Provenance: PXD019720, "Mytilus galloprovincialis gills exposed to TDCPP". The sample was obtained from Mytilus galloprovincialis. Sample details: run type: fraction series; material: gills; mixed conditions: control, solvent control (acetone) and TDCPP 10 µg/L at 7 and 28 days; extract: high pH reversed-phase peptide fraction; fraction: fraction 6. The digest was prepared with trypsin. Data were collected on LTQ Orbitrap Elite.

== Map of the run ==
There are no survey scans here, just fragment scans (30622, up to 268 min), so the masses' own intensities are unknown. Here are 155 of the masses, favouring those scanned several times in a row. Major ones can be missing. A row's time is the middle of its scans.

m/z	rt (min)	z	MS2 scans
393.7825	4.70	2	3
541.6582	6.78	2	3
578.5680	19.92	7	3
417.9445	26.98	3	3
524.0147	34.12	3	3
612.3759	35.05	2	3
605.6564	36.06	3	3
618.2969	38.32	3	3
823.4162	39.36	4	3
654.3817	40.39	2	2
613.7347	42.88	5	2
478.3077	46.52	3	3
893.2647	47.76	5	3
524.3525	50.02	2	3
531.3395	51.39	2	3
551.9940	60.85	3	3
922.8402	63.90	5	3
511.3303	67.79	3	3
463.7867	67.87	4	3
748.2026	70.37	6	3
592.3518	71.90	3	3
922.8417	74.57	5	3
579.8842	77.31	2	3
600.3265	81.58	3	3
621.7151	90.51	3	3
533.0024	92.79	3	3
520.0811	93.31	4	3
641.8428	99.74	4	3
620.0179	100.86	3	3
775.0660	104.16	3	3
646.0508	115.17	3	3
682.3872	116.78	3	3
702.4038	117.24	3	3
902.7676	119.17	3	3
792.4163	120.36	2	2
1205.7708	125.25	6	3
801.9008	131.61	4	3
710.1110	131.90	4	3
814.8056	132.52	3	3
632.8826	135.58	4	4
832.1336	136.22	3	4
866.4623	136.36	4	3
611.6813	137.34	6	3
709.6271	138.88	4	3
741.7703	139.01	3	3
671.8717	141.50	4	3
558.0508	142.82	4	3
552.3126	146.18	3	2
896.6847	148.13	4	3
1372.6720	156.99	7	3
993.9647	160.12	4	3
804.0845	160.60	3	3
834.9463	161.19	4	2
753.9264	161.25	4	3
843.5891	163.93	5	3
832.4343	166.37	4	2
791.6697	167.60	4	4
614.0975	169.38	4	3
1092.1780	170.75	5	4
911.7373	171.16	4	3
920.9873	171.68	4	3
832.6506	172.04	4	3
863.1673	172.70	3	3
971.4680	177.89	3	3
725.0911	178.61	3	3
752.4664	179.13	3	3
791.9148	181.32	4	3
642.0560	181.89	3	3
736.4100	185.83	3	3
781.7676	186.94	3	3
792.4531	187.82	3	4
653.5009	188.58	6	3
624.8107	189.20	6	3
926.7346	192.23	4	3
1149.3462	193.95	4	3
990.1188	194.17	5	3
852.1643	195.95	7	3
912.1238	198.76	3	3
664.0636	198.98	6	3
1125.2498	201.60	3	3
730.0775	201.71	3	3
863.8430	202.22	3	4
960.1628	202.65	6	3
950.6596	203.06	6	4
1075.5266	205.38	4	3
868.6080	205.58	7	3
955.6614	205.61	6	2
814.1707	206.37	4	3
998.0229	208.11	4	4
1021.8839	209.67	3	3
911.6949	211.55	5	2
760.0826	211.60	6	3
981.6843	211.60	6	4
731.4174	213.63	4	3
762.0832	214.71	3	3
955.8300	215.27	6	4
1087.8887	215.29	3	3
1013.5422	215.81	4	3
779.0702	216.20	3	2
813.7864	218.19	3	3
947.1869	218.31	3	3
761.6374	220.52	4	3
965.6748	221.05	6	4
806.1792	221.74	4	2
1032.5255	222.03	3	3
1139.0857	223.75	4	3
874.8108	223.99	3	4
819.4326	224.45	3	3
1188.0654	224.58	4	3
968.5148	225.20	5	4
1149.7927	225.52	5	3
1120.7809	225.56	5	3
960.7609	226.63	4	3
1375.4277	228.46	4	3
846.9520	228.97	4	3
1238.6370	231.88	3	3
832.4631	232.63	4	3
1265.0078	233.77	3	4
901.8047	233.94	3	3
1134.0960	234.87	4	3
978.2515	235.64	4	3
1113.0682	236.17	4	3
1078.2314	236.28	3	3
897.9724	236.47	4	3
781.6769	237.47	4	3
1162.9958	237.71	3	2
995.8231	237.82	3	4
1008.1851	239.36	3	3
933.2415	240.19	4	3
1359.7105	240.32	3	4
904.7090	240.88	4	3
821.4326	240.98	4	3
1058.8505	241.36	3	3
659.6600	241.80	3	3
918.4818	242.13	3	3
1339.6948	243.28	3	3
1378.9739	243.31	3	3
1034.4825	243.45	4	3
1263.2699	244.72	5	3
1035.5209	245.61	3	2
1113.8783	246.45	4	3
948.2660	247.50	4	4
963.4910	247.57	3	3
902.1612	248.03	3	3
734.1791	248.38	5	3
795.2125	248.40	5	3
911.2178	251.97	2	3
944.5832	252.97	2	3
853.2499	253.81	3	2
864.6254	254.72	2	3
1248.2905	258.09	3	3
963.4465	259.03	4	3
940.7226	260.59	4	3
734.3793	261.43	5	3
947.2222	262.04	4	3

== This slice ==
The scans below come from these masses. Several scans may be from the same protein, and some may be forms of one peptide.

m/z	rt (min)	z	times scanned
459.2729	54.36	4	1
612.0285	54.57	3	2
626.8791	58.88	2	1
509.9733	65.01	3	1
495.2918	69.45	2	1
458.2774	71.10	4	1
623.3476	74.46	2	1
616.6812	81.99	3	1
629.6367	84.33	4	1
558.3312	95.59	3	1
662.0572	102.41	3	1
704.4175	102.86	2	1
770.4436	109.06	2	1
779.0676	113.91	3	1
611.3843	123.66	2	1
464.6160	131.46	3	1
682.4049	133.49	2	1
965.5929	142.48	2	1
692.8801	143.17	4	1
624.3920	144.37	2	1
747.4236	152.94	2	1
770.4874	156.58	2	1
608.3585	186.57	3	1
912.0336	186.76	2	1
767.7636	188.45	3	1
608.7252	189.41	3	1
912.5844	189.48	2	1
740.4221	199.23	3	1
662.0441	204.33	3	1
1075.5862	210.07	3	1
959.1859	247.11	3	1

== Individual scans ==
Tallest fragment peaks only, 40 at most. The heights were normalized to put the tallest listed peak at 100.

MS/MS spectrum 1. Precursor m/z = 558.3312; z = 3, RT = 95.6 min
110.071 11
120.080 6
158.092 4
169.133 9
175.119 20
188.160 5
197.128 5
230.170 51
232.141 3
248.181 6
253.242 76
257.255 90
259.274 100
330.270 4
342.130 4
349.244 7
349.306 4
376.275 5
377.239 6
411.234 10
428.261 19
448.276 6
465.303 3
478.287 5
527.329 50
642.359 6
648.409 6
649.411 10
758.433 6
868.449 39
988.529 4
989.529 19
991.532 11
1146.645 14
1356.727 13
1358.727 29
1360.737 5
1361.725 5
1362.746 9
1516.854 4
Suggested sequence: [TMT6plex]-FAK[TMT6plex]PEDVPVGR (0.99)
Fragment matches:
110.071 11 ?
120.080 6 Imm-F
158.092 4 y(1)-NH3
169.133 9 ?
175.119 20 y(1)
188.160 5 ?
197.128 5 ?
230.170 51 whole tag
232.141 3 y(2)
248.181 6 ?
253.242 76 ?
257.255 90 ?
259.274 100 ?
330.270 4 ?
342.130 4 internal PED
349.244 7 a(1)
349.306 4 ?
376.275 5 ?
377.239 6 b(1)
411.234 10 y(4)-NH3
428.261 19 y(4)
448.276 6 b(2)
465.303 3 ?
478.287 5 ?
527.329 50 y(5)
642.359 6 y(6)
648.409 6 ?
649.411 10 ?
758.433 6 ?
868.449 39 y(8)
988.529 4 ?
989.529 19 ?
991.532 11 ?
1146.645 14 b(6)
1356.727 13 ?
1358.727 29 ?
1360.737 5 ?
1361.725 5 ?
1362.746 9 ?
1516.854 4 ?

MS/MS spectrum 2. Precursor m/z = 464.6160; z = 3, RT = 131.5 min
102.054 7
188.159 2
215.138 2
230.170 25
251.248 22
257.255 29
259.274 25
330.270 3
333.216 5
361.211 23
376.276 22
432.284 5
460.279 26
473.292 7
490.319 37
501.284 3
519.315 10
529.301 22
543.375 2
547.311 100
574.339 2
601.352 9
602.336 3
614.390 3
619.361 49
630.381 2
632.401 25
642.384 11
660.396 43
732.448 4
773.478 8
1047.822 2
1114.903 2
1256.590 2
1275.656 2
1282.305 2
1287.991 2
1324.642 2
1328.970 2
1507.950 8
Suggested sequence: [TMT6plex]-MVSLIENK[TMT6plex] (0.99)
Fragment matches:
102.054 7 Imm-E
188.159 2 ?
215.138 2 ?
230.170 25 whole tag
251.248 22 ?
257.255 29 ?
259.274 25 ?
330.270 3 ?
333.216 5 a(1)
361.211 23 b(1)
376.276 22 y(1)
432.284 5 a(2)
460.279 26 b(2)
473.292 7 y(2)-NH3
490.319 37 y(2)
501.284 3 ?
519.315 10 a(3)
529.301 22 b(3)-H2O
543.375 2 ?
547.311 100 b(3)
574.339 2 ?
601.352 9 y(3)-H2O
602.336 3 y(3)-NH3
614.390 3 ?
619.361 49 y(3)
630.381 2 ?
632.401 25 a(4)
642.384 11 b(4)-H2O
660.396 43 b(4)
732.448 4 y(4)
773.478 8 b(5)
1047.822 2 ?
1114.903 2 ?
1256.590 2 ?
1275.656 2 ?
1282.305 2 ?
1287.991 2 ?
1324.642 2 ?
1328.970 2 ?
1507.950 8 ?

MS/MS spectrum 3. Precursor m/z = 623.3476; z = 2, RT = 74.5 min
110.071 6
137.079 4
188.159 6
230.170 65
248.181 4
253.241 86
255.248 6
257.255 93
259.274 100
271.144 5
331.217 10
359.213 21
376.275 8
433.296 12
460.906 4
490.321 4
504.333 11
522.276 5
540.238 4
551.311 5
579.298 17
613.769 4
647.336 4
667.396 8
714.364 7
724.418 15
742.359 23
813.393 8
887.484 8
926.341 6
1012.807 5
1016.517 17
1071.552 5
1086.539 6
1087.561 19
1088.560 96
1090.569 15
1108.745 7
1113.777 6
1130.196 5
Suggested sequence: [TMT6plex]-EYGYAGK[TMT6plex] (0.99)
Fragment matches:
110.071 6 ?
137.079 4 ?
188.159 6 ?
230.170 65 whole tag
248.181 4 ?
253.241 86 ?
255.248 6 ?
257.255 93 ?
259.274 100 ?
271.144 5 ?
331.217 10 a(1)
359.213 21 b(1)
376.275 8 y(1)
433.296 12 y(2)
460.906 4 ?
490.321 4 ?
504.333 11 y(3)
522.276 5 b(2)
540.238 4 ?
551.311 5 ?
579.298 17 b(3)
613.769 4 ?
647.336 4 ?
667.396 8 y(4)
714.364 7 a(4)
724.418 15 y(5)
742.359 23 b(4)
813.393 8 b(5)
887.484 8 y(6)
926.341 6 ?
1012.807 5 ?
1016.517 17 ?
1071.552 5 ?
1086.539 6 ?
1087.561 19 ?
1088.560 96 ?
1090.569 15 ?
1108.745 7 ?
1113.777 6 ?
1130.196 5 ?

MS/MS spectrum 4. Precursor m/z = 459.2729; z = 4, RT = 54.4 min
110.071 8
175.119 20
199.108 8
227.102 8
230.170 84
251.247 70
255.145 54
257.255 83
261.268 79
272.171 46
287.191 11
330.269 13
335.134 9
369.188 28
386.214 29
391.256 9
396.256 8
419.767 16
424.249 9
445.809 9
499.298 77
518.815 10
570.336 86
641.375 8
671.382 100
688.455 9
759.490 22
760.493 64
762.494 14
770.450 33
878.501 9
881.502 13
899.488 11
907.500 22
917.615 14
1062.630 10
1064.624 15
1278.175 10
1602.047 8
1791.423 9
Suggested sequence: [TMT6plex]-GHK[TMT6plex]GPEVTALNPR (0.99)
Fragment matches:
110.071 8 Imm-H
175.119 20 y(1)
199.108 8 internal PE-CO
227.102 8 internal PE
230.170 84 whole tag
251.247 70 ?
255.145 54 y(2)-NH3
257.255 83 ?
261.268 79 ?
272.171 46 y(2)
287.191 11 b(1)
330.269 13 ?
335.134 9 ?
369.188 28 y(3)-NH3
386.214 29 y(3)
391.256 9 b(3)²⁺
396.256 8 a(2)
419.767 16 b(4)²⁺
424.249 9 b(2)
445.809 9 ?
499.298 77 y(4)
518.815 10 ?
570.336 86 y(5)
641.375 8 ?
671.382 100 y(6)
688.455 9 ?
759.490 22 ?
760.493 64 ?
762.494 14 ?
770.450 33 y(7)
878.501 9 ?
881.502 13 ?
899.488 11 y(8)
907.500 22 ?
917.615 14 ?
1062.630 10 ?
1064.624 15 b(6)
1278.175 10 ?
1602.047 8 ?
1791.423 9 ?

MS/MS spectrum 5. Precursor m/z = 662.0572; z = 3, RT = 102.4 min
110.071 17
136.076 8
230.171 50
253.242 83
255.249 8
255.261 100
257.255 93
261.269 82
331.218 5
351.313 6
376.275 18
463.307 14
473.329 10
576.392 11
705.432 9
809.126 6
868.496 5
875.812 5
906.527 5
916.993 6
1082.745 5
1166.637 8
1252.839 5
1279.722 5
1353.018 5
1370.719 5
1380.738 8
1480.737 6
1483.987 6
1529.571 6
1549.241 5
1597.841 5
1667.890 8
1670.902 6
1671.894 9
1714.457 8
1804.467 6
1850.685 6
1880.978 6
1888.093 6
Suggested sequence: [TMT6plex]-EK[TMT6plex]IESAYEISK[TMT6plex] (0.90)
Fragment matches:
110.071 17 ?
136.076 8 Imm-Y
230.171 50 whole tag
253.242 83 ?
255.249 8 ?
255.261 100 ?
257.255 93 ?
261.269 82 ?
331.218 5 a(1)
351.313 6 ?
376.275 18 y(1)
463.307 14 y(2)
473.329 10 ?
576.392 11 y(3)
705.432 9 y(4)
809.126 6 ?
868.496 5 y(5)
875.812 5 ?
906.527 5 ?
916.993 6 ?
1082.745 5 ?
1166.637 8 ?
1252.839 5 ?
1279.722 5 b(7)
1353.018 5 ?
1370.719 5 ?
1380.738 8 ?
1480.737 6 ?
1483.987 6 ?
1529.571 6 ?
1549.241 5 ?
1597.841 5 ?
1667.890 8 ?
1670.902 6 ?
1671.894 9 ?
1714.457 8 ?
1804.467 6 ?
1850.685 6 ?
1880.978 6 ?
1888.093 6 ?

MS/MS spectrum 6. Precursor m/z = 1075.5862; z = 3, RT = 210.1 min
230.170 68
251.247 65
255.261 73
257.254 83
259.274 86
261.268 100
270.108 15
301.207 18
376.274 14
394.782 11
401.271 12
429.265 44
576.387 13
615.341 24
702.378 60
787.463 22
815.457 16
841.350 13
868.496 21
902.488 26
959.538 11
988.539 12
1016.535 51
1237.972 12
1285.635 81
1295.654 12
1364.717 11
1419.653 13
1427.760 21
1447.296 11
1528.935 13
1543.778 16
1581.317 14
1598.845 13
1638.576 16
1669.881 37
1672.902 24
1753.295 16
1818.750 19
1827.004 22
Suggested sequence: [TMT6plex]-AQWSISNPGDIPFK[TMT6plex]ELDEYLSK[TMT6plex] (0.99)
Fragment matches:
230.170 68 whole tag
251.247 65 ?
255.261 73 ?
257.254 83 ?
259.274 86 ?
261.268 100 ?
270.108 15 internal PGD
301.207 18 b(1)
376.274 14 y(1)
394.782 11 ?
401.271 12 a(2)
429.265 44 b(2)
576.387 13 y(3)
615.341 24 b(3)
702.378 60 b(4)
787.463 22 a(5)
815.457 16 b(5)
841.350 13 ?
868.496 21 y(5)
902.488 26 b(6)
959.538 11 internal PFK[TMT6plex]ELD
988.539 12 a(7)
1016.535 51 b(7)
1237.972 12 ?
1285.635 81 b(10)
1295.654 12 ?
1364.717 11 ?
1419.653 13 ?
1427.760 21 ?
1447.296 11 ?
1528.935 13 ?
1543.778 16 ?
1581.317 14 ?
1598.845 13 ?
1638.576 16 ?
1669.881 37 ?
1672.902 24 ?
1753.295 16 ?
1818.750 19 ?
1827.004 22 y(11)

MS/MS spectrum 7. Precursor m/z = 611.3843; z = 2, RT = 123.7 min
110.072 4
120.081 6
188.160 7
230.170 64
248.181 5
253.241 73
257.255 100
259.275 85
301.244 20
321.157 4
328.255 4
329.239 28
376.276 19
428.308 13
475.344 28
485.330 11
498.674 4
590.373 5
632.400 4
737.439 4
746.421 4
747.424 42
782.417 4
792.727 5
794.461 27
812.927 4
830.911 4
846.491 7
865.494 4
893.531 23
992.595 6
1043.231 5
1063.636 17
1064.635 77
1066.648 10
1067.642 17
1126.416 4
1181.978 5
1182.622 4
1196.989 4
Suggested sequence: [TMT6plex]-VVGFDVK[TMT6plex] (0.99)
Fragment matches:
110.072 4 ?
120.081 6 Imm-F
188.160 7 ?
230.170 64 whole tag
248.181 5 ?
253.241 73 ?
257.255 100 ?
259.275 85 ?
301.244 20 a(1)
321.157 4 ?
328.255 4 ?
329.239 28 b(1)
376.276 19 y(1)
428.308 13 b(2)
475.344 28 y(2)
485.330 11 b(3)
498.674 4 ?
590.373 5 y(3)
632.400 4 b(4)
737.439 4 y(4)
746.421 4 ?
747.424 42 b(5)
782.417 4 ?
792.727 5 ?
794.461 27 y(5)
812.927 4 ?
830.911 4 ?
846.491 7 b(6)
865.494 4 ?
893.531 23 y(6)
992.595 6 ?
1043.231 5 ?
1063.636 17 ?
1064.635 77 ?
1066.648 10 ?
1067.642 17 ?
1126.416 4 ?
1181.978 5 ?
1182.622 4 ?
1196.989 4 ?

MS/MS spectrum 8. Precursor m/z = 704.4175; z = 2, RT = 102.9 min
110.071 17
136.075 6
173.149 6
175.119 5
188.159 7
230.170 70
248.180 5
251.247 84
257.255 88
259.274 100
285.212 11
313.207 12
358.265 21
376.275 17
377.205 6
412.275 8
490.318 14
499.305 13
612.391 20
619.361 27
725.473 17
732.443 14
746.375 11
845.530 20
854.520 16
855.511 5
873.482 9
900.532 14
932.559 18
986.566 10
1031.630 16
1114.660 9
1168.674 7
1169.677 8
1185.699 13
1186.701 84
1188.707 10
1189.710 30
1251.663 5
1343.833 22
Compared with scan 2, this peptide measures about 15.99 Da heavier. Recurring here: scan 2's y(1), y(2), y(3) and y(4). Shifted by that mass: scan 2's b(1) to 377.205.
Suggested sequence: [TMT6plex]-M[Oxidation]VSLIENK[TMT6plex] (0.99)
Fragment matches:
110.071 17 ?
136.075 6 ?
173.149 6 ?
175.119 5 ?
188.159 7 ?
230.170 70 whole tag
248.180 5 ?
251.247 84 ?
257.255 88 ?
259.274 100 ?
285.212 11 ?
313.207 12 ?
358.265 21 y(1)-H2O
376.275 17 y(1)
377.205 6 b(1)
412.275 8 b(2)-CH4SO
490.318 14 y(2)
499.305 13 b(3)-CH4SO
612.391 20 b(4)-CH4SO
619.361 27 y(3)
725.473 17 b(5)-CH4SO
732.443 14 y(4)
746.375 11 ?
845.530 20 y(5)
854.520 16 b(6)-CH4SO
855.511 5 ?
873.482 9 ?
900.532 14 ?
932.559 18 y(6)
986.566 10 ?
1031.630 16 y(7)
1114.660 9 ?
1168.674 7 ?
1169.677 8 ?
1185.699 13 ?
1186.701 84 ?
1188.707 10 ?
1189.710 30 ?
1251.663 5 ?
1343.833 22 ?

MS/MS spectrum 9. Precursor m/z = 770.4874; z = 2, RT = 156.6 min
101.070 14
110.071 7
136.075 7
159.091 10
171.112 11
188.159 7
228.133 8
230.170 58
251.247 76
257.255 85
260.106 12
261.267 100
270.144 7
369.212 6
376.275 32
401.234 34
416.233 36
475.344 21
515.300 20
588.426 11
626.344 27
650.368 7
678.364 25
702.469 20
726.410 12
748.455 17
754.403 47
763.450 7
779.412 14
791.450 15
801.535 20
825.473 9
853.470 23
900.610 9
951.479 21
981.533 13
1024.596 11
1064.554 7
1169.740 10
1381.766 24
Suggested sequence: VAISPTAVVNLVK[TMT6plex] (0.90)
Fragment matches:
101.070 14 ?
110.071 7 ?
136.075 7 ?
159.091 10 ?
171.112 11 b(2)
188.159 7 ?
228.133 8 ?
230.170 58 whole tag
251.247 76 ?
257.255 85 ?
260.106 12 ?
261.267 100 ?
270.144 7 ?
369.212 6 ?
376.275 32 y(1)
401.234 34 ?
416.233 36 ?
475.344 21 y(2)
515.300 20 ?
588.426 11 y(3)
626.344 27 ?
650.368 7 ?
678.364 25 ?
702.469 20 y(4)
726.410 12 ?
748.455 17 ?
754.403 47 ?
763.450 7 ?
779.412 14 ?
791.450 15 ?
801.535 20 y(5)
825.473 9 ?
853.470 23 ?
900.610 9 y(6)
951.479 21 ?
981.533 13 ?
1024.596 11 ?
1064.554 7 ?
1169.740 10 y(9)
1381.766 24 ?

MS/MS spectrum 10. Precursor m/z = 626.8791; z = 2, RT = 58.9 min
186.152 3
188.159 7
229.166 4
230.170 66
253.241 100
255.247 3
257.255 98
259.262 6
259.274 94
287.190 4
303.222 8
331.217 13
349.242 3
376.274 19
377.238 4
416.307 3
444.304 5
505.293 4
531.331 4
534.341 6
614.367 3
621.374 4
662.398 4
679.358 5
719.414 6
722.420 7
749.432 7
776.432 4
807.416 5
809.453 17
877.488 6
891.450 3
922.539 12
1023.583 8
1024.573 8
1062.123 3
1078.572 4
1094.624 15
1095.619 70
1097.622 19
Suggested sequence: [TMT6plex]-TLSTSGTK[TMT6plex] (0.99)
Fragment matches:
186.152 3 ?
188.159 7 ?
229.166 4 ?
230.170 66 whole tag
253.241 100 ?
255.247 3 ?
257.255 98 ?
259.262 6 ?
259.274 94 ?
287.190 4 ?
303.222 8 a(1)
331.217 13 b(1)
349.242 3 ?
376.274 19 y(1)
377.238 4 ?
416.307 3 a(2)
444.304 5 b(2)
505.293 4 ?
531.331 4 b(3)
534.341 6 y(3)
614.367 3 b(4)-H2O
621.374 4 y(4)
662.398 4 ?
679.358 5 ?
719.414 6 b(5)
722.420 7 y(5)
749.432 7 ?
776.432 4 b(6)
807.416 5 ?
809.453 17 y(6)
877.488 6 b(7)
891.450 3 ?
922.539 12 y(7)
1023.583 8 ?
1024.573 8 ?
1062.123 3 ?
1078.572 4 ?
1094.624 15 ?
1095.619 70 ?
1097.622 19 ?

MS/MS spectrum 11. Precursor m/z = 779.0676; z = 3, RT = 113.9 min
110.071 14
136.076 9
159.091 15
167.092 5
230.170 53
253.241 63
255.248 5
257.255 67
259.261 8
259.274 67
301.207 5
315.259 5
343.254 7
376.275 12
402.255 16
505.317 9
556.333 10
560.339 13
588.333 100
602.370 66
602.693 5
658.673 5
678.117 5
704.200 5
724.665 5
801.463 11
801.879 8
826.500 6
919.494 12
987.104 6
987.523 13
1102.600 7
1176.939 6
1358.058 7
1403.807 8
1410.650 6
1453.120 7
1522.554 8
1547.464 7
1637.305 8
Suggested sequence: [TMT6plex]-ATWPPHWNEGEAQPEK[TMT6plex] (0.99)
Fragment matches:
110.071 14 Imm-H
136.076 9 ?
159.091 15 Imm-W
167.092 5 ?
230.170 53 whole tag
253.241 63 ?
255.248 5 ?
257.255 67 ?
259.261 8 ?
259.274 67 ?
301.207 5 b(1)
315.259 5 ?
343.254 7 ?
376.275 12 y(1)
402.255 16 b(2)
505.317 9 y(2)
556.333 10 ?
560.339 13 a(3)
588.333 100 b(3)
602.370 66 y(3)
602.693 5 ?
658.673 5 ?
678.117 5 ?
704.200 5 ?
724.665 5 ?
801.463 11 y(5)
801.879 8 ?
826.500 6 ?
919.494 12 b(6)
987.104 6 ?
987.523 13 y(7)
1102.600 7 ?
1176.939 6 ?
1358.058 7 ?
1403.807 8 ?
1410.650 6 ?
1453.120 7 ?
1522.554 8 ?
1547.464 7 ?
1637.305 8 ?

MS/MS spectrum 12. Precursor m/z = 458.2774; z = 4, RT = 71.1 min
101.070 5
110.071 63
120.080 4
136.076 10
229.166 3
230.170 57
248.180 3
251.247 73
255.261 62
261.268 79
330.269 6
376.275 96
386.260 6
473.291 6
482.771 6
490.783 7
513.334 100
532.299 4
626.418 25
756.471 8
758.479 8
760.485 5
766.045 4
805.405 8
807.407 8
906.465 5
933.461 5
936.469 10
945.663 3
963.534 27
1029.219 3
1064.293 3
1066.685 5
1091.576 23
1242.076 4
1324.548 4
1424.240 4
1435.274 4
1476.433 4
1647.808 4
Suggested sequence: [TMT6plex]-K[TMT6plex]TC[Carbamidomethyl]DQLLHK[TMT6plex] (0.99)
Fragment matches:
101.070 5 Imm-Q
110.071 63 Imm-H
120.080 4 ?
136.076 10 ?
229.166 3 ?
230.170 57 whole tag
248.180 3 ?
251.247 73 ?
255.261 62 ?
261.268 79 ?
330.269 6 ?
376.275 96 y(1)
386.260 6 ?
473.291 6 ?
482.771 6 ?
490.783 7 ?
513.334 100 y(2)
532.299 4 ?
626.418 25 y(3)
756.471 8 ?
758.479 8 ?
760.485 5 ?
766.045 4 ?
805.405 8 ?
807.407 8 ?
906.465 5 ?
933.461 5 ?
936.469 10 ?
945.663 3 ?
963.534 27 b(4)
1029.219 3 ?
1064.293 3 ?
1066.685 5 ?
1091.576 23 ?
1242.076 4 ?
1324.548 4 ?
1424.240 4 ?
1435.274 4 ?
1476.433 4 ?
1647.808 4 ?

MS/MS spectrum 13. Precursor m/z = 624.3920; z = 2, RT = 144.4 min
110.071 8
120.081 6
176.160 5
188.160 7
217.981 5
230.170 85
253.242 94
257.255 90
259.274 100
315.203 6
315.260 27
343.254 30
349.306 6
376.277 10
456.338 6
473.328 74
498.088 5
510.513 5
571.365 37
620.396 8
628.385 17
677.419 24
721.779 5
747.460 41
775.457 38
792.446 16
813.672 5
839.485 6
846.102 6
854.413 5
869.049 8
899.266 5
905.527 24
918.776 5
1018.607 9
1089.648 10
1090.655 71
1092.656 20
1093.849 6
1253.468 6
Suggested sequence: [TMT6plex]-ILDGFPK[TMT6plex] (0.99)
Fragment matches:
110.071 8 ?
120.081 6 Imm-F
176.160 5 ?
188.160 7 ?
217.981 5 ?
230.170 85 whole tag
253.242 94 ?
257.255 90 ?
259.274 100 ?
315.203 6 ?
315.260 27 a(1)
343.254 30 b(1)
349.306 6 ?
376.277 10 y(1)
456.338 6 b(2)
473.328 74 y(2)
498.088 5 ?
510.513 5 ?
571.365 37 b(3)
620.396 8 y(3)
628.385 17 b(4)
677.419 24 y(4)
721.779 5 ?
747.460 41 a(5)
775.457 38 b(5)
792.446 16 y(5)
813.672 5 ?
839.485 6 ?
846.102 6 ?
854.413 5 ?
869.049 8 ?
899.266 5 ?
905.527 24 y(6)
918.776 5 ?
1018.607 9 ?
1089.648 10 ?
1090.655 71 ?
1092.656 20 ?
1093.849 6 ?
1253.468 6 ?

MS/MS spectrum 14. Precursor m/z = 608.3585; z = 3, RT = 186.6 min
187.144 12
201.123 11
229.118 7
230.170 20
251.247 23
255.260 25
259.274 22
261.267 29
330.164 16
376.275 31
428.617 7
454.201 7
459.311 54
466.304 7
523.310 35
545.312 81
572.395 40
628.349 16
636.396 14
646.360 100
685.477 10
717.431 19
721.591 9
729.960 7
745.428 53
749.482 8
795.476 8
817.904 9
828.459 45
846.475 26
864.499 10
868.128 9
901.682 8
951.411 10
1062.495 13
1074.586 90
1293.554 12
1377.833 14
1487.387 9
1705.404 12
Suggested sequence: [TMT6plex]-SLDTVTLDLLM[Oxidation]K[TMT6plex] (0.99)
Fragment matches:
187.144 12 ?
201.123 11 internal TV
229.118 7 internal LD
230.170 20 whole tag
251.247 23 ?
255.260 25 ?
259.274 22 ?
261.267 29 ?
330.164 16 internal LDT
376.275 31 y(1)
428.617 7 ?
454.201 7 ?
459.311 54 y(2)-CH4SO
466.304 7 ?
523.310 35 y(2)
545.312 81 b(3)
572.395 40 y(3)-CH4SO
628.349 16 b(4)-H2O
636.396 14 y(3)
646.360 100 b(4)
685.477 10 y(4)-CH4SO
717.431 19 a(5)
721.591 9 ?
729.960 7 ?
745.428 53 b(5)
749.482 8 y(4)
795.476 8 ?
817.904 9 ?
828.459 45 b(6)-H2O
846.475 26 b(6)
864.499 10 y(5)
868.128 9 ?
901.682 8 ?
951.411 10 ?
1062.495 13 ?
1074.586 90 b(8)
1293.554 12 ?
1377.833 14 ?
1487.387 9 ?
1705.404 12 ?

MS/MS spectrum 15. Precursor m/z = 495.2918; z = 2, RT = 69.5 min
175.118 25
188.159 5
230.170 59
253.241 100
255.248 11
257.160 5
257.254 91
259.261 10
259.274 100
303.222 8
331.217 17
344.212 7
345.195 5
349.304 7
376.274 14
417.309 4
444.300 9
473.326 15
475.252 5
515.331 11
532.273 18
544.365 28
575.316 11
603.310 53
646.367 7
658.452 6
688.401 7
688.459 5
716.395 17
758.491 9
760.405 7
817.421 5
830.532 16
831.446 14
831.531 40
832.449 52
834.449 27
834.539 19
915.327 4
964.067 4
Suggested sequence: [TMT6plex]-NMGAIVR (0.99)
Fragment matches:
175.118 25 y(1)
188.159 5 ?
230.170 59 whole tag
253.241 100 ?
255.248 11 ?
257.160 5 y(2)-NH3
257.254 91 ?
259.261 10 ?
259.274 100 ?
303.222 8 ?
331.217 17 ?
344.212 7 b(1)
345.195 5 ?
349.304 7 ?
376.274 14 ?
417.309 4 ?
444.300 9 ?
473.326 15 ?
475.252 5 b(2)
515.331 11 y(5)
532.273 18 b(3)
544.365 28 ?
575.316 11 a(4)
603.310 53 b(4)
646.367 7 y(6)
658.452 6 ?
688.401 7 a(5)
688.459 5 ?
716.395 17 b(5)
758.491 9 ?
760.405 7 ?
817.421 5 ?
830.532 16 ?
831.446 14 ?
831.531 40 ?
832.449 52 ?
834.449 27 ?
834.539 19 ?
915.327 4 ?
964.067 4 ?

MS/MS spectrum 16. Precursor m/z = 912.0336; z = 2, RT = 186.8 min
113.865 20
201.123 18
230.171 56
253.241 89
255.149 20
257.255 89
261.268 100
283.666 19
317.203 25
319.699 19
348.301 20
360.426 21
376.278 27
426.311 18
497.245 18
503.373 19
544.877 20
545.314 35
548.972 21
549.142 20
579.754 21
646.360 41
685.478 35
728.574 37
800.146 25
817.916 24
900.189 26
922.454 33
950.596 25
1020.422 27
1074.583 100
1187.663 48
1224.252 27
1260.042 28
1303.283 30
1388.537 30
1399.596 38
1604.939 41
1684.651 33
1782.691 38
The same neutral mass as scan 14, at another charge and at about the same time. Shared peaks include that scan's b(3), b(4), b(8) and y(1).
Suggested sequence: [TMT6plex]-SLDTVTLDLLM[Oxidation]K[TMT6plex] (0.99)
Fragment matches:
113.865 20 ?
201.123 18 ?
230.171 56 whole tag
253.241 89 ?
255.149 20 ?
257.255 89 ?
261.268 100 ?
283.666 19 ?
317.203 25 b(1)
319.699 19 ?
348.301 20 ?
360.426 21 ?
376.278 27 y(1)
426.311 18 ?
497.245 18 ?
503.373 19 ?
544.877 20 ?
545.314 35 b(3)
548.972 21 ?
549.142 20 ?
579.754 21 ?
646.360 41 b(4)
685.478 35 y(4)-CH4SO
728.574 37 ?
800.146 25 ?
817.916 24 ?
900.189 26 ?
922.454 33 ?
950.596 25 ?
1020.422 27 ?
1074.583 100 b(8)
1187.663 48 b(9)
1224.252 27 ?
1260.042 28 ?
1303.283 30 ?
1388.537 30 ?
1399.596 38 ?
1604.939 41 ?
1684.651 33 ?
1782.691 38 ?

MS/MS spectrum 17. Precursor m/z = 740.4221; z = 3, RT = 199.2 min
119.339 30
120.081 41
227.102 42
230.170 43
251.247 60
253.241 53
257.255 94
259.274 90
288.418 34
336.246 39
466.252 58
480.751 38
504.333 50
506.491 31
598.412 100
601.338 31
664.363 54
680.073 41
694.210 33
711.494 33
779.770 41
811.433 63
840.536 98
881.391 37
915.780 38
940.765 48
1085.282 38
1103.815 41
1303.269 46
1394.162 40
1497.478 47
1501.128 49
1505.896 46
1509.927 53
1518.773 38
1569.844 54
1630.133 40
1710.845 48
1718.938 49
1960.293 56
Suggested sequence: [TMT6plex]-LAIALEPEAASIFC[Carbamidomethyl]QK[TMT6plex] (0.90)
Fragment matches:
119.339 30 ?
120.081 41 Imm-F
227.102 42 ?
230.170 43 whole tag
251.247 60 ?
253.241 53 ?
257.255 94 ?
259.274 90 ?
288.418 34 ?
336.246 39 ?
466.252 58 ?
480.751 38 ?
504.333 50 y(2)
506.491 31 ?
598.412 100 b(4)
601.338 31 ?
664.363 54 y(3)
680.073 41 ?
694.210 33 ?
711.494 33 b(5)
779.770 41 ?
811.433 63 y(4)
840.536 98 b(6)
881.391 37 ?
915.780 38 ?
940.765 48 ?
1085.282 38 ?
1103.815 41 ?
1303.269 46 ?
1394.162 40 ?
1497.478 47 ?
1501.128 49 ?
1505.896 46 ?
1509.927 53 ?
1518.773 38 ?
1569.844 54 ?
1630.133 40 ?
1710.845 48 ?
1718.938 49 ?
1960.293 56 ?

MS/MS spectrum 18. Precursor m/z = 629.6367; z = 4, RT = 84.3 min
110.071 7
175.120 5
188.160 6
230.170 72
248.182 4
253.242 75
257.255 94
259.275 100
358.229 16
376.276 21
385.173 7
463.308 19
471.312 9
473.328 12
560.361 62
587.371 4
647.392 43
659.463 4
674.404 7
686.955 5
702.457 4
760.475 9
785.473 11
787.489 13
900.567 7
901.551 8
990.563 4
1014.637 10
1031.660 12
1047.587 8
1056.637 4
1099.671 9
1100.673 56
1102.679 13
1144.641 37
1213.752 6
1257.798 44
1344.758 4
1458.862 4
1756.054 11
Suggested sequence: [TMT6plex]-K[TMT6plex]DAQIK[TMT6plex]PGTEISPSK[TMT6plex] (0.99)
Fragment matches:
110.071 7 ?
175.120 5 ?
188.160 6 ?
230.170 72 whole tag
248.182 4 ?
253.242 75 ?
257.255 94 ?
259.275 100 ?
358.229 16 ?
376.276 21 y(1)
385.173 7 internal PGTE
463.308 19 y(2)
471.312 9 ?
473.328 12 ?
560.361 62 y(3)
587.371 4 ?
647.392 43 y(4)
659.463 4 ?
674.404 7 ?
686.955 5 ?
702.457 4 b(2)
760.475 9 y(5)
785.473 11 ?
787.489 13 ?
900.567 7 ?
901.551 8 b(4)
990.563 4 y(7)
1014.637 10 b(5)
1031.660 12 ?
1047.587 8 y(8)
1056.637 4 ?
1099.671 9 ?
1100.673 56 ?
1102.679 13 ?
1144.641 37 y(9)
1213.752 6 ?
1257.798 44 ?
1344.758 4 ?
1458.862 4 ?
1756.054 11 b(10)

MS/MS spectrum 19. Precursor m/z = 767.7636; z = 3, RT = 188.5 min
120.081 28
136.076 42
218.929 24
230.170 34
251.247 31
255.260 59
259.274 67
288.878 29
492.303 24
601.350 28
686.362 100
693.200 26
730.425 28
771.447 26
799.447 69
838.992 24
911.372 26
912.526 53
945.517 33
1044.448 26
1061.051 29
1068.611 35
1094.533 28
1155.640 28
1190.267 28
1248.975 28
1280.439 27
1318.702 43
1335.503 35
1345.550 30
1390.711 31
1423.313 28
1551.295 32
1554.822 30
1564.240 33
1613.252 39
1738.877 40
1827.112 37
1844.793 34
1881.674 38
Suggested sequence: [TMT6plex]-ENGVGILAYSPLQQGLLSGR (0.90)
Fragment matches:
120.081 28 ?
136.076 42 Imm-Y
218.929 24 ?
230.170 34 whole tag
251.247 31 ?
255.260 59 ?
259.274 67 ?
288.878 29 ?
492.303 24 ?
601.350 28 ?
686.362 100 b(5)
693.200 26 ?
730.425 28 y(7)
771.447 26 a(6)
799.447 69 b(6)
838.992 24 ?
911.372 26 ?
912.526 53 b(7)
945.517 33 ?
1044.448 26 ?
1061.051 29 ?
1068.611 35 y(10)
1094.533 28 ?
1155.640 28 y(11)
1190.267 28 ?
1248.975 28 ?
1280.439 27 ?
1318.702 43 y(12)
1335.503 35 ?
1345.550 30 ?
1390.711 31 ?
1423.313 28 ?
1551.295 32 ?
1554.822 30 b(13)-NH3
1564.240 33 ?
1613.252 39 ?
1738.877 40 ?
1827.112 37 ?
1844.793 34 ?
1881.674 38 ?

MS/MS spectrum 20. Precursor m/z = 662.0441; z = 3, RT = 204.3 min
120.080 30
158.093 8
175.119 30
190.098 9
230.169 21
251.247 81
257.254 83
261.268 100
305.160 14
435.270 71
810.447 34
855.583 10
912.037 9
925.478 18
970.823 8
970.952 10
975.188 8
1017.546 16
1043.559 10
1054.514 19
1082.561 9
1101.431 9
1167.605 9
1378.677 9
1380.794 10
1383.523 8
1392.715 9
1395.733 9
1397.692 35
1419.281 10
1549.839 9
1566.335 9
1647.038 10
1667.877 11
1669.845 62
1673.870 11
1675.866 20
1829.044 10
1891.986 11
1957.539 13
Suggested sequence: [TMT6plex]-K[TMT6plex]TELEDFIDLFR (0.99)
Fragment matches:
120.080 30 Imm-F
158.093 8 y(1)-NH3
175.119 30 y(1)
190.098 9 ?
230.169 21 whole tag
251.247 81 ?
257.254 83 ?
261.268 100 ?
305.160 14 y(2)-NH3
435.270 71 y(3)
810.447 34 y(6)
855.583 10 ?
912.037 9 ?
925.478 18 y(7)
970.823 8 ?
970.952 10 ?
975.188 8 ?
1017.546 16 ?
1043.559 10 ?
1054.514 19 y(8)
1082.561 9 ?
1101.431 9 ?
1167.605 9 y(9)
1378.677 9 ?
1380.794 10 ?
1383.523 8 ?
1392.715 9 ?
1395.733 9 ?
1397.692 35 y(11)
1419.281 10 ?
1549.839 9 b(9)
1566.335 9 ?
1647.038 10 ?
1667.877 11 ?
1669.845 62 ?
1673.870 11 ?
1675.866 20 ?
1829.044 10 ?
1891.986 11 ?
1957.539 13 ?

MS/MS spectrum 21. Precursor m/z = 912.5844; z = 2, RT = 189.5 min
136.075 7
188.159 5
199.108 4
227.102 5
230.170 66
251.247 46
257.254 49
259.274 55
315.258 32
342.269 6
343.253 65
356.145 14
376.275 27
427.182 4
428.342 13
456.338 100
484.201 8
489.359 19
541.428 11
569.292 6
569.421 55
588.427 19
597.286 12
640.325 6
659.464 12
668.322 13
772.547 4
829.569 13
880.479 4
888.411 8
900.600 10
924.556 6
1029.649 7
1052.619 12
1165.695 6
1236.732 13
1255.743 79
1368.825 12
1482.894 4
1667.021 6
Suggested sequence: [TMT6plex]-IIIPEEAGLAVLK[TMT6plex] (0.80); [TMT6plex]-LIIPEEAGLAVLK[TMT6plex] (0.20)
These differ only by I and L, which have the same mass.
Fragment matches (first sequence):
136.075 7 ?
188.159 5 ?
199.108 4 internal PE-CO
227.102 5 internal PE
230.170 66 whole tag
251.247 46 ?
257.254 49 ?
259.274 55 ?
315.258 32 a(1)
342.269 6 ?
343.253 65 b(1)
356.145 14 internal PEE
376.275 27 y(1)
427.182 4 internal PEEA
428.342 13 a(2)
456.338 100 b(2)
484.201 8 internal PEEAG
489.359 19 y(2)
541.428 11 a(3)
569.292 6 ?
569.421 55 b(3)
588.427 19 y(3)
597.286 12 internal PEEAGL
640.325 6 ?
659.464 12 y(4)
668.322 13 ?
772.547 4 y(5)
829.569 13 y(6)
880.479 4 ?
888.411 8 ?
900.600 10 y(7)
924.556 6 b(6)
1029.649 7 y(8)
1052.619 12 b(8)
1165.695 6 b(9)
1236.732 13 b(10)
1255.743 79 y(10)
1368.825 12 y(11)
1482.894 4 ?
1667.021 6 ?

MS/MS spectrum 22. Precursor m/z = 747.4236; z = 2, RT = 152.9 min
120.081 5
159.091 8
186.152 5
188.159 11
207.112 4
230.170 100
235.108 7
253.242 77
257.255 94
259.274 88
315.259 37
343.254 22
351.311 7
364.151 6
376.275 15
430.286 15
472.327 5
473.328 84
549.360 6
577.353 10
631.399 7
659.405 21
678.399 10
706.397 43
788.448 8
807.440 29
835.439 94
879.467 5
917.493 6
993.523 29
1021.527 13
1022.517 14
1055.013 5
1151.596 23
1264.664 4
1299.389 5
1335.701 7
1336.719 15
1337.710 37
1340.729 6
Suggested sequence: [TMT6plex]-ISFEEWPK[TMT6plex] (0.99)
Fragment matches:
120.081 5 Imm-F
159.091 8 Imm-W
186.152 5 ?
188.159 11 ?
207.112 4 internal SF-CO
230.170 100 whole tag
235.108 7 internal SF
253.242 77 ?
257.255 94 ?
259.274 88 ?
315.259 37 a(1)
343.254 22 b(1)
351.311 7 ?
364.151 6 internal SFE
376.275 15 y(1)
430.286 15 b(2)
472.327 5 ?
473.328 84 y(2)
549.360 6 a(3)
577.353 10 b(3)
631.399 7 ?
659.405 21 y(3)
678.399 10 a(4)
706.397 43 b(4)
788.448 8 y(4)
807.440 29 a(5)
835.439 94 b(5)
879.467 5 ?
917.493 6 y(5)
993.523 29 a(6)
1021.527 13 b(6)
1022.517 14 ?
1055.013 5 ?
1151.596 23 y(7)
1264.664 4 ?
1299.389 5 ?
1335.701 7 ?
1336.719 15 ?
1337.710 37 ?
1340.729 6 ?

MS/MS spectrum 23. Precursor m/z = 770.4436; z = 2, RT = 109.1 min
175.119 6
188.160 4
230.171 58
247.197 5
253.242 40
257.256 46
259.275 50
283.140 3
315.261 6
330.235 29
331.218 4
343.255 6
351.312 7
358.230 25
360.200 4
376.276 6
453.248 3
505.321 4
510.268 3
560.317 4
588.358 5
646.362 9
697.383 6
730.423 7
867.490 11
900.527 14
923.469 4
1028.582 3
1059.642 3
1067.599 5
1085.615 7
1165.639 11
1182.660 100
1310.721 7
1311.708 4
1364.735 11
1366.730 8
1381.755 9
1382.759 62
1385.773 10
Suggested sequence: [TMT6plex]-QPGQGLGISIAGGR (0.99)
Fragment matches:
175.119 6 y(1)
188.160 4 ?
230.171 58 whole tag
247.197 5 ?
253.242 40 ?
257.256 46 ?
259.275 50 ?
283.140 3 internal PGQ
315.261 6 ?
330.235 29 a(1)
331.218 4 ?
343.255 6 ?
351.312 7 ?
358.230 25 b(1)
360.200 4 y(4)
376.276 6 ?
453.248 3 internal PGQGL
505.321 4 ?
510.268 3 internal PGQGLG
560.317 4 y(6)
588.358 5 ?
646.362 9 ?
697.383 6 b(5)
730.423 7 y(8)
867.490 11 b(7)
900.527 14 y(10)
923.469 4 ?
1028.582 3 y(11)
1059.642 3 ?
1067.599 5 b(9)
1085.615 7 y(12)
1165.639 11 y(13)-NH3
1182.660 100 y(13)
1310.721 7 ?
1311.708 4 ?
1364.735 11 ?
1366.730 8 ?
1381.755 9 ?
1382.759 62 ?
1385.773 10 ?

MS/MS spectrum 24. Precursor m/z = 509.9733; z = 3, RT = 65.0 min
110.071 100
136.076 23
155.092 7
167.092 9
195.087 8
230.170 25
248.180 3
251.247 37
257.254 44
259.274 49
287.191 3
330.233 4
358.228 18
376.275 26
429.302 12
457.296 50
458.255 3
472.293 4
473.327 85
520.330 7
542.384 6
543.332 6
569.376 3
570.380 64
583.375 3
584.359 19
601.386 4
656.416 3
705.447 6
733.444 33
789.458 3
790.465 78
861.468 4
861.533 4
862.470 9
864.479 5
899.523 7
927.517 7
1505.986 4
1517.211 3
Suggested sequence: [TMT6plex]-GAVLYGHQPK[TMT6plex] (0.99)
Fragment matches:
110.071 100 Imm-H
136.076 23 Imm-Y
155.092 7 ?
167.092 9 internal GH-CO
195.087 8 internal GH
230.170 25 whole tag
248.180 3 ?
251.247 37 ?
257.254 44 ?
259.274 49 ?
287.191 3 b(1)
330.233 4 a(2)
358.228 18 b(2)
376.275 26 y(1)
429.302 12 a(3)
457.296 50 b(3)
458.255 3 ?
472.293 4 ?
473.327 85 y(2)
520.330 7 ?
542.384 6 a(4)
543.332 6 ?
569.376 3 ?
570.380 64 b(4)
583.375 3 y(3)-H2O
584.359 19 y(3)-NH3
601.386 4 y(3)
656.416 3 ?
705.447 6 a(5)
733.444 33 b(5)
789.458 3 ?
790.465 78 b(6)
861.468 4 ?
861.533 4 ?
862.470 9 ?
864.479 5 ?
899.523 7 a(7)
927.517 7 b(7)
1505.986 4 ?
1517.211 3 ?

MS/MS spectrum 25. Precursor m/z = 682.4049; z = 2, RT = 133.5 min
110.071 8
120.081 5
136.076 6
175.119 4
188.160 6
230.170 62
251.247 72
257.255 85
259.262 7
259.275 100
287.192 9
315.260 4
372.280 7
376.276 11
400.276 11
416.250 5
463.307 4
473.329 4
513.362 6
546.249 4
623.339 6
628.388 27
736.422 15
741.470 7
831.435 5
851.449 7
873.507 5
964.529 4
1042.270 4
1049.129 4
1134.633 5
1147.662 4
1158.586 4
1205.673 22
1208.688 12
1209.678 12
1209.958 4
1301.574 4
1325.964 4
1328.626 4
Suggested sequence: [TMT6plex]-GLLDLC[Carbamidomethyl]SK[TMT6plex] (0.99)
Fragment matches:
110.071 8 ?
120.081 5 ?
136.076 6 ?
175.119 4 ?
188.160 6 ?
230.170 62 whole tag
251.247 72 ?
257.255 85 ?
259.262 7 ?
259.275 100 ?
287.192 9 b(1)
315.260 4 ?
372.280 7 a(2)
376.276 11 y(1)
400.276 11 b(2)
416.250 5 ?
463.307 4 y(2)
473.329 4 ?
513.362 6 b(3)
546.249 4 ?
623.339 6 y(3)
628.388 27 b(4)
736.422 15 y(4)
741.470 7 b(5)
831.435 5 ?
851.449 7 y(5)
873.507 5 ?
964.529 4 y(6)
1042.270 4 ?
1049.129 4 ?
1134.633 5 ?
1147.662 4 ?
1158.586 4 ?
1205.673 22 ?
1208.688 12 ?
1209.678 12 ?
1209.958 4 ?
1301.574 4 ?
1325.964 4 ?
1328.626 4 ?

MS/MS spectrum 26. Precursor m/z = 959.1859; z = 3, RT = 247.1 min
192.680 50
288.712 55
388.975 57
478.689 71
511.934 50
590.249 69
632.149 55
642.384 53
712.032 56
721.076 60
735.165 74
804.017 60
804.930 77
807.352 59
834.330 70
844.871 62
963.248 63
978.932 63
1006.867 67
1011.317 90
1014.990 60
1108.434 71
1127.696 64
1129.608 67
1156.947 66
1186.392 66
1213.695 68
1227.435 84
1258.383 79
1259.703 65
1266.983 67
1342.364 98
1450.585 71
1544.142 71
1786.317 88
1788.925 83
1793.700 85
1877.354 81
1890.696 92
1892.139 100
Suggested sequence: unknown

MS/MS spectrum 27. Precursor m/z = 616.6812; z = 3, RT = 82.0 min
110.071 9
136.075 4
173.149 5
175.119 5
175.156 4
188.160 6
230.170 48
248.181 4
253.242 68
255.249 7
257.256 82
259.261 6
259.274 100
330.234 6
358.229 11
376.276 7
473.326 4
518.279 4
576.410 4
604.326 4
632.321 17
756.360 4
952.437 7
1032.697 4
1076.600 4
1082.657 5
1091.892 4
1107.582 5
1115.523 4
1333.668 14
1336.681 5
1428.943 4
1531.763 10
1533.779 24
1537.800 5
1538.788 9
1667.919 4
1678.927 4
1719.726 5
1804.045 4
Suggested sequence: [TMT6plex]-QFC[Carbamidomethyl]TGEYK[TMT6plex]K[TMT6plex] (0.90)
Fragment matches:
110.071 9 ?
136.075 4 Imm-Y
173.149 5 ?
175.119 5 ?
175.156 4 ?
188.160 6 ?
230.170 48 whole tag
248.181 4 ?
253.242 68 ?
255.249 7 ?
257.256 82 ?
259.261 6 ?
259.274 100 ?
330.234 6 a(1)
358.229 11 b(1)
376.276 7 y(1)
473.326 4 ?
518.279 4 ?
576.410 4 ?
604.326 4 ?
632.321 17 ?
756.360 4 ?
952.437 7 b(6)
1032.697 4 ?
1076.600 4 ?
1082.657 5 y(5)
1091.892 4 ?
1107.582 5 ?
1115.523 4 ?
1333.668 14 ?
1336.681 5 ?
1428.943 4 ?
1531.763 10 ?
1533.779 24 ?
1537.800 5 ?
1538.788 9 ?
1667.919 4 ?
1678.927 4 ?
1719.726 5 ?
1804.045 4 ?

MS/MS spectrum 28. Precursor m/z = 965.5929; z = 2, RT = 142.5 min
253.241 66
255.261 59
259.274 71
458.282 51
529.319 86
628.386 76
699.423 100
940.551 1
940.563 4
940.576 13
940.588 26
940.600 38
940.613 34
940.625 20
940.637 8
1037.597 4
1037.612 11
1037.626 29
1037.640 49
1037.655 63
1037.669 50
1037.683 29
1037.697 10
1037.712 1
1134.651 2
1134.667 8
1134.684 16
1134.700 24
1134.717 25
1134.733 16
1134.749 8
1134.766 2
Suggested sequence: [TMT6plex]-LDAVAPPPPPTAVVK[TMT6plex] (0.99)
Fragment matches:
253.241 66 ?
255.261 59 ?
259.274 71 ?
458.282 51 b(2)
529.319 86 b(3)
628.386 76 b(4)
699.423 100 b(5)
940.551 1 ?
940.563 4 ?
940.576 13 ?
940.588 26 ?
940.600 38 y(7)
940.613 34 ?
940.625 20 ?
940.637 8 ?
1037.597 4 ?
1037.612 11 ?
1037.626 29 ?
1037.640 49 ?
1037.655 63 y(8)
1037.669 50 ?
1037.683 29 ?
1037.697 10 ?
1037.712 1 ?
1134.651 2 ?
1134.667 8 ?
1134.684 16 ?
1134.700 24 ?
1134.717 25 y(9)
1134.733 16 ?
1134.749 8 ?
1134.766 2 ?

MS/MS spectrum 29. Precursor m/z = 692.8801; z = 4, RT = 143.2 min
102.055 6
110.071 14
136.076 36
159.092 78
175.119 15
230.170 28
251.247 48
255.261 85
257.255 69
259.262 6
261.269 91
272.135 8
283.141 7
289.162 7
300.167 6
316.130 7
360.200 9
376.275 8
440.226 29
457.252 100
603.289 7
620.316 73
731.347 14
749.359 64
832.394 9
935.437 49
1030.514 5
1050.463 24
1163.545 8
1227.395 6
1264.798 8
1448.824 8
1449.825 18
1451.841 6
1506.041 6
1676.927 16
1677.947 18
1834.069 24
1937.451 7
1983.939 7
Suggested sequence: [TMT6plex]-K[TMT6plex]NK[TMT6plex]FDGLDLDWEYPANR (0.99)
Fragment matches:
102.055 6 Imm-E
110.071 14 ?
136.076 36 Imm-Y
159.092 78 Imm-W
175.119 15 y(1)
230.170 28 whole tag
251.247 48 ?
255.261 85 ?
257.255 69 ?
259.262 6 ?
261.269 91 ?
272.135 8 y(2)-NH3
283.141 7 internal PAN
289.162 7 y(2)
300.167 6 ?
316.130 7 internal WE
360.200 9 y(3)
376.275 8 ?
440.226 29 y(4)-NH3
457.252 100 y(4)
603.289 7 y(5)-NH3
620.316 73 y(5)
731.347 14 y(6)-H2O
749.359 64 y(6)
832.394 9 ?
935.437 49 y(7)
1030.514 5 ?
1050.463 24 y(8)
1163.545 8 y(9)
1227.395 6 ?
1264.798 8 ?
1448.824 8 ?
1449.825 18 ?
1451.841 6 ?
1506.041 6 ?
1676.927 16 ?
1677.947 18 ?
1834.069 24 b(10)
1937.451 7 ?
1983.939 7 ?

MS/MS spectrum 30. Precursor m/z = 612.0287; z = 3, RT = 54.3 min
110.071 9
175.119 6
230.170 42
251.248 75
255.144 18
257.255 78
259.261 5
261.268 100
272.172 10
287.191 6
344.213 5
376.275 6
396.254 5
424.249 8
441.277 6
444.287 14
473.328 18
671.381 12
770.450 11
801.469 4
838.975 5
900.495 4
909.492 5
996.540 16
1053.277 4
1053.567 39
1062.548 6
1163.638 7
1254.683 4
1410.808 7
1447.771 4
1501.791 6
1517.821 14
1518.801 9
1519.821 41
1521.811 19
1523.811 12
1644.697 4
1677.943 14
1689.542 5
The same neutral mass as scan 4, in a different charge state and at about the same time. Shared peaks include scan 4's b(1), b(2), y(1), y(2), y(6) and y(7).
Suggested sequence: [TMT6plex]-GHK[TMT6plex]GPEVTALNPR (0.99)
Fragment matches:
110.071 9 Imm-H
175.119 6 y(1)
230.170 42 whole tag
251.248 75 ?
255.144 18 y(2)-NH3
257.255 78 ?
259.261 5 ?
261.268 100 ?
272.172 10 y(2)
287.191 6 b(1)
344.213 5 ?
376.275 6 ?
396.254 5 a(2)
424.249 8 b(2)
441.277 6 ?
444.287 14 ?
473.328 18 ?
671.381 12 y(6)
770.450 11 y(7)
801.469 4 ?
838.975 5 ?
900.495 4 ?
909.492 5 ?
996.540 16 y(9)
1053.277 4 ?
1053.567 39 y(10)
1062.548 6 ?
1163.638 7 ?
1254.683 4 ?
1410.808 7 ?
1447.771 4 ?
1501.791 6 ?
1517.821 14 ?
1518.801 9 ?
1519.821 41 ?
1521.811 19 ?
1523.811 12 ?
1644.697 4 ?
1677.943 14 ?
1689.542 5 ?

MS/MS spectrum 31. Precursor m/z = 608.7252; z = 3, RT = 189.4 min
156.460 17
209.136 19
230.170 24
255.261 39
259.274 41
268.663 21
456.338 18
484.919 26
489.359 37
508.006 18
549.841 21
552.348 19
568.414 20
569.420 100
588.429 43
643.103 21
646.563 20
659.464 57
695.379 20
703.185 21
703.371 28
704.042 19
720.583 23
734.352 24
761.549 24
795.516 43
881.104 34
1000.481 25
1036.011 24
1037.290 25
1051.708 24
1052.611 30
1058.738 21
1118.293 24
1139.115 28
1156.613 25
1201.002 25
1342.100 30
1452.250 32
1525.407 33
Suggested sequence: [TMT6plex]-IIIPEEAGLAVLK[TMT6plex] (0.80); [TMT6plex]-LIIPEEAGLAVLK[TMT6plex] (0.20)
These differ only by I and L, which have the same mass.
Fragment matches (first sequence):
156.460 17 ?
209.136 19 ?
230.170 24 whole tag
255.261 39 ?
259.274 41 ?
268.663 21 ?
456.338 18 b(2)
484.919 26 ?
489.359 37 y(2)
508.006 18 ?
549.841 21 ?
552.348 19 ?
568.414 20 ?
569.420 100 b(3)
588.429 43 y(3)
643.103 21 ?
646.563 20 ?
659.464 57 y(4)
695.379 20 ?
703.185 21 ?
703.371 28 ?
704.042 19 ?
720.583 23 ?
734.352 24 ?
761.549 24 ?
795.516 43 b(5)
881.104 34 ?
1000.481 25 ?
1036.011 24 ?
1037.290 25 ?
1051.708 24 ?
1052.611 30 b(8)
1058.738 21 ?
1118.293 24 ?
1139.115 28 ?
1156.613 25 ?
1201.002 25 ?
1342.100 30 ?
1452.250 32 ?
1525.407 33 ?

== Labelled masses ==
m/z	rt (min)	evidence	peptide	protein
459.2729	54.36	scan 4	[TMT6plex]-GHK[TMT6plex]GPEVTALNPR	Glutathione S-transferase (A0A8B6BF20)
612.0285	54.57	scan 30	[TMT6plex]-GHK[TMT6plex]GPEVTALNPR	Glutathione S-transferase (A0A8B6BF20)
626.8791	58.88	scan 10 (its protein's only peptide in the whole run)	[TMT6plex]-TLSTSGTK[TMT6plex]	HSPA12A (rests on one peptide)
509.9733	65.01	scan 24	[TMT6plex]-GAVLYGHQPK[TMT6plex]	Heat shock 70 kDa protein (A0A8B6ET28)
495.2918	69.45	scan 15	[TMT6plex]-NMGAIVR	NAD(P) transhydrogenase, mitochondrial (A0A8B6HSX3)
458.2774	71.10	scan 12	[TMT6plex]-K[TMT6plex]TC[Carbamidomethyl]DQLLHK[TMT6plex]	NAD(P) transhydrogenase, mitochondrial (A0A8B6HSX3)
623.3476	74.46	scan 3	[TMT6plex]-EYGYAGK[TMT6plex]	Prostaglandin-H2 D-isomerase / glutathione transferase (A0A8B6CQI6)
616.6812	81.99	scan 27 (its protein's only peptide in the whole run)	[TMT6plex]-QFC[Carbamidomethyl]TGEYK[TMT6plex]K[TMT6plex]	Peptidyl-prolyl cis-trans isomerase (A0A8B6F8T9) (rests on one peptide)
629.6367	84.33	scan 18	[TMT6plex]-K[TMT6plex]DAQIK[TMT6plex]PGTEISPSK[TMT6plex]	Protein scribble (A0A8B6F0T3)
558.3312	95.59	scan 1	[TMT6plex]-FAK[TMT6plex]PEDVPVGR	NADP-dependent oxidoreductase domain-containing protein (A0A8B6GIM7)
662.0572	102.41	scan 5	[TMT6plex]-EK[TMT6plex]IESAYEISK[TMT6plex]	Chitinase (A0A8B6E560)
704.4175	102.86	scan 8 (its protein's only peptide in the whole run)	[TMT6plex]-M[Oxidation]VSLIENK[TMT6plex]	14-3-3 protein epsilon (A0A8B6CCD5) (rests on one peptide)
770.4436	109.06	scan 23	[TMT6plex]-QPGQGLGISIAGGR	Protein scribble (A0A8B6F0T3)
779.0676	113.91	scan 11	[TMT6plex]-ATWPPHWNEGEAQPEK[TMT6plex]	Glutathione S-transferase (A0A8B6BF20)
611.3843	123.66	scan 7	[TMT6plex]-VVGFDVK[TMT6plex]	Protein scribble (A0A8B6F0T3)
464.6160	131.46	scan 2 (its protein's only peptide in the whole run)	[TMT6plex]-MVSLIENK[TMT6plex]	14-3-3 protein epsilon (A0A8B6CCD5) (rests on one peptide)
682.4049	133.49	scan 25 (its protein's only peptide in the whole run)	[TMT6plex]-GLLDLC[Carbamidomethyl]SK[TMT6plex]	Oligopeptidase A (A0A8B6HDJ6) (rests on one peptide)
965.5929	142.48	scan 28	[TMT6plex]-LDAVAPPPPPTAVVK[TMT6plex]	NAD(P) transhydrogenase, mitochondrial (A0A8B6HSX3)
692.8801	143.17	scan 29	[TMT6plex]-K[TMT6plex]NK[TMT6plex]FDGLDLDWEYPANR	Chitinase (A0A8B6E560)
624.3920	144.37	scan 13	[TMT6plex]-ILDGFPK[TMT6plex]	Prostaglandin-H2 D-isomerase / glutathione transferase (A0A8B6CQI6)
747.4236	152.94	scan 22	[TMT6plex]-ISFEEWPK[TMT6plex]	Prostaglandin-H2 D-isomerase / glutathione transferase (A0A8B6CQI6)
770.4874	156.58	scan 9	VAISPTAVVNLVK[TMT6plex]	NAD(P) transhydrogenase, mitochondrial (A0A8B6HSX3)
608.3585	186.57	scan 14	[TMT6plex]-SLDTVTLDLLM[Oxidation]K[TMT6plex]	Actin-related protein 2/3 complex subunit 5 (A0A8B6DAL8)
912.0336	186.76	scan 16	[TMT6plex]-SLDTVTLDLLM[Oxidation]K[TMT6plex]	Actin-related protein 2/3 complex subunit 5 (A0A8B6DAL8)
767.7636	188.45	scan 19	[TMT6plex]-ENGVGILAYSPLQQGLLSGR	NADP-dependent oxidoreductase domain-containing protein (A0A8B6GIM7)
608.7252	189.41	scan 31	[TMT6plex]-IIIPEEAGLAVLK[TMT6plex] (I or L uncertain)	Heat shock 70 kDa protein (A0A8B6ET28)
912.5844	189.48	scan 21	[TMT6plex]-IIIPEEAGLAVLK[TMT6plex] (I or L uncertain)	Heat shock 70 kDa protein (A0A8B6ET28)
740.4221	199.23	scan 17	[TMT6plex]-LAIALEPEAASIFC[Carbamidomethyl]QK[TMT6plex]	a variant or close relative of Heat shock 70 kDa protein (A0A8B6ET28)
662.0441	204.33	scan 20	[TMT6plex]-K[TMT6plex]TELEDFIDLFR	Heat shock 70 kDa protein (A0A8B6ET28)
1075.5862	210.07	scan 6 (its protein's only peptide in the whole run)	[TMT6plex]-AQWSISNPGDIPFK[TMT6plex]ELDEYLSK[TMT6plex]	Synaptobrevin homolog YKT6 (A0A8B6HCS6) (rests on one peptide)
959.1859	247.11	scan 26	unlabelled	-

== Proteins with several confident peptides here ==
- Scans 1 and 19: 2 peptides of NADP-dependent oxidoreductase domain-containing protein (MGAL_10B014845, A0A8B6GIM7). These scans cover residues 20-50 of its 162 residues.
- Scans 3, 13 and 22: 3 peptides of Prostaglandin-H2 D-isomerase / glutathione transferase (MGAL_10B007051, A0A8B6CQI6). These scans cover residues 34-41, 74-80 and 172-178 of its 204 residues.
- Scans 4, 11 and 30: 2 peptides of Glutathione S-transferase (MGAL_10B042875, A0A8B6BF20). These scans cover residues 40-52 and 206-221 of its 228 residues.
- Scans 5 and 29: 2 peptides of Chitinase (MGAL_10B011219, A0A8B6E560). These scans cover residues 392-408 and 452-462 of its 739 residues.
- Scans 7, 18 and 23: 3 peptides of Protein scribble (MGAL_10B085492, A0A8B6F0T3). These scans cover residues 431-437, 515-528 and 1171-1185 of its 1525 residues.
- Scans 9, 12, 15 and 28: 4 peptides of NAD(P) transhydrogenase, mitochondrial (MGAL_10B079845, A0A8B6HSX3). These scans cover residues 67-79, 237-243, 426-440 and 1052-1060 of its 1068 residues.
- Scans 17, 20, 21, 24 and 31: 4 peptides of Heat shock 70 kDa protein (MGAL_10B050492, A0A8B6ET28) or of its close relatives.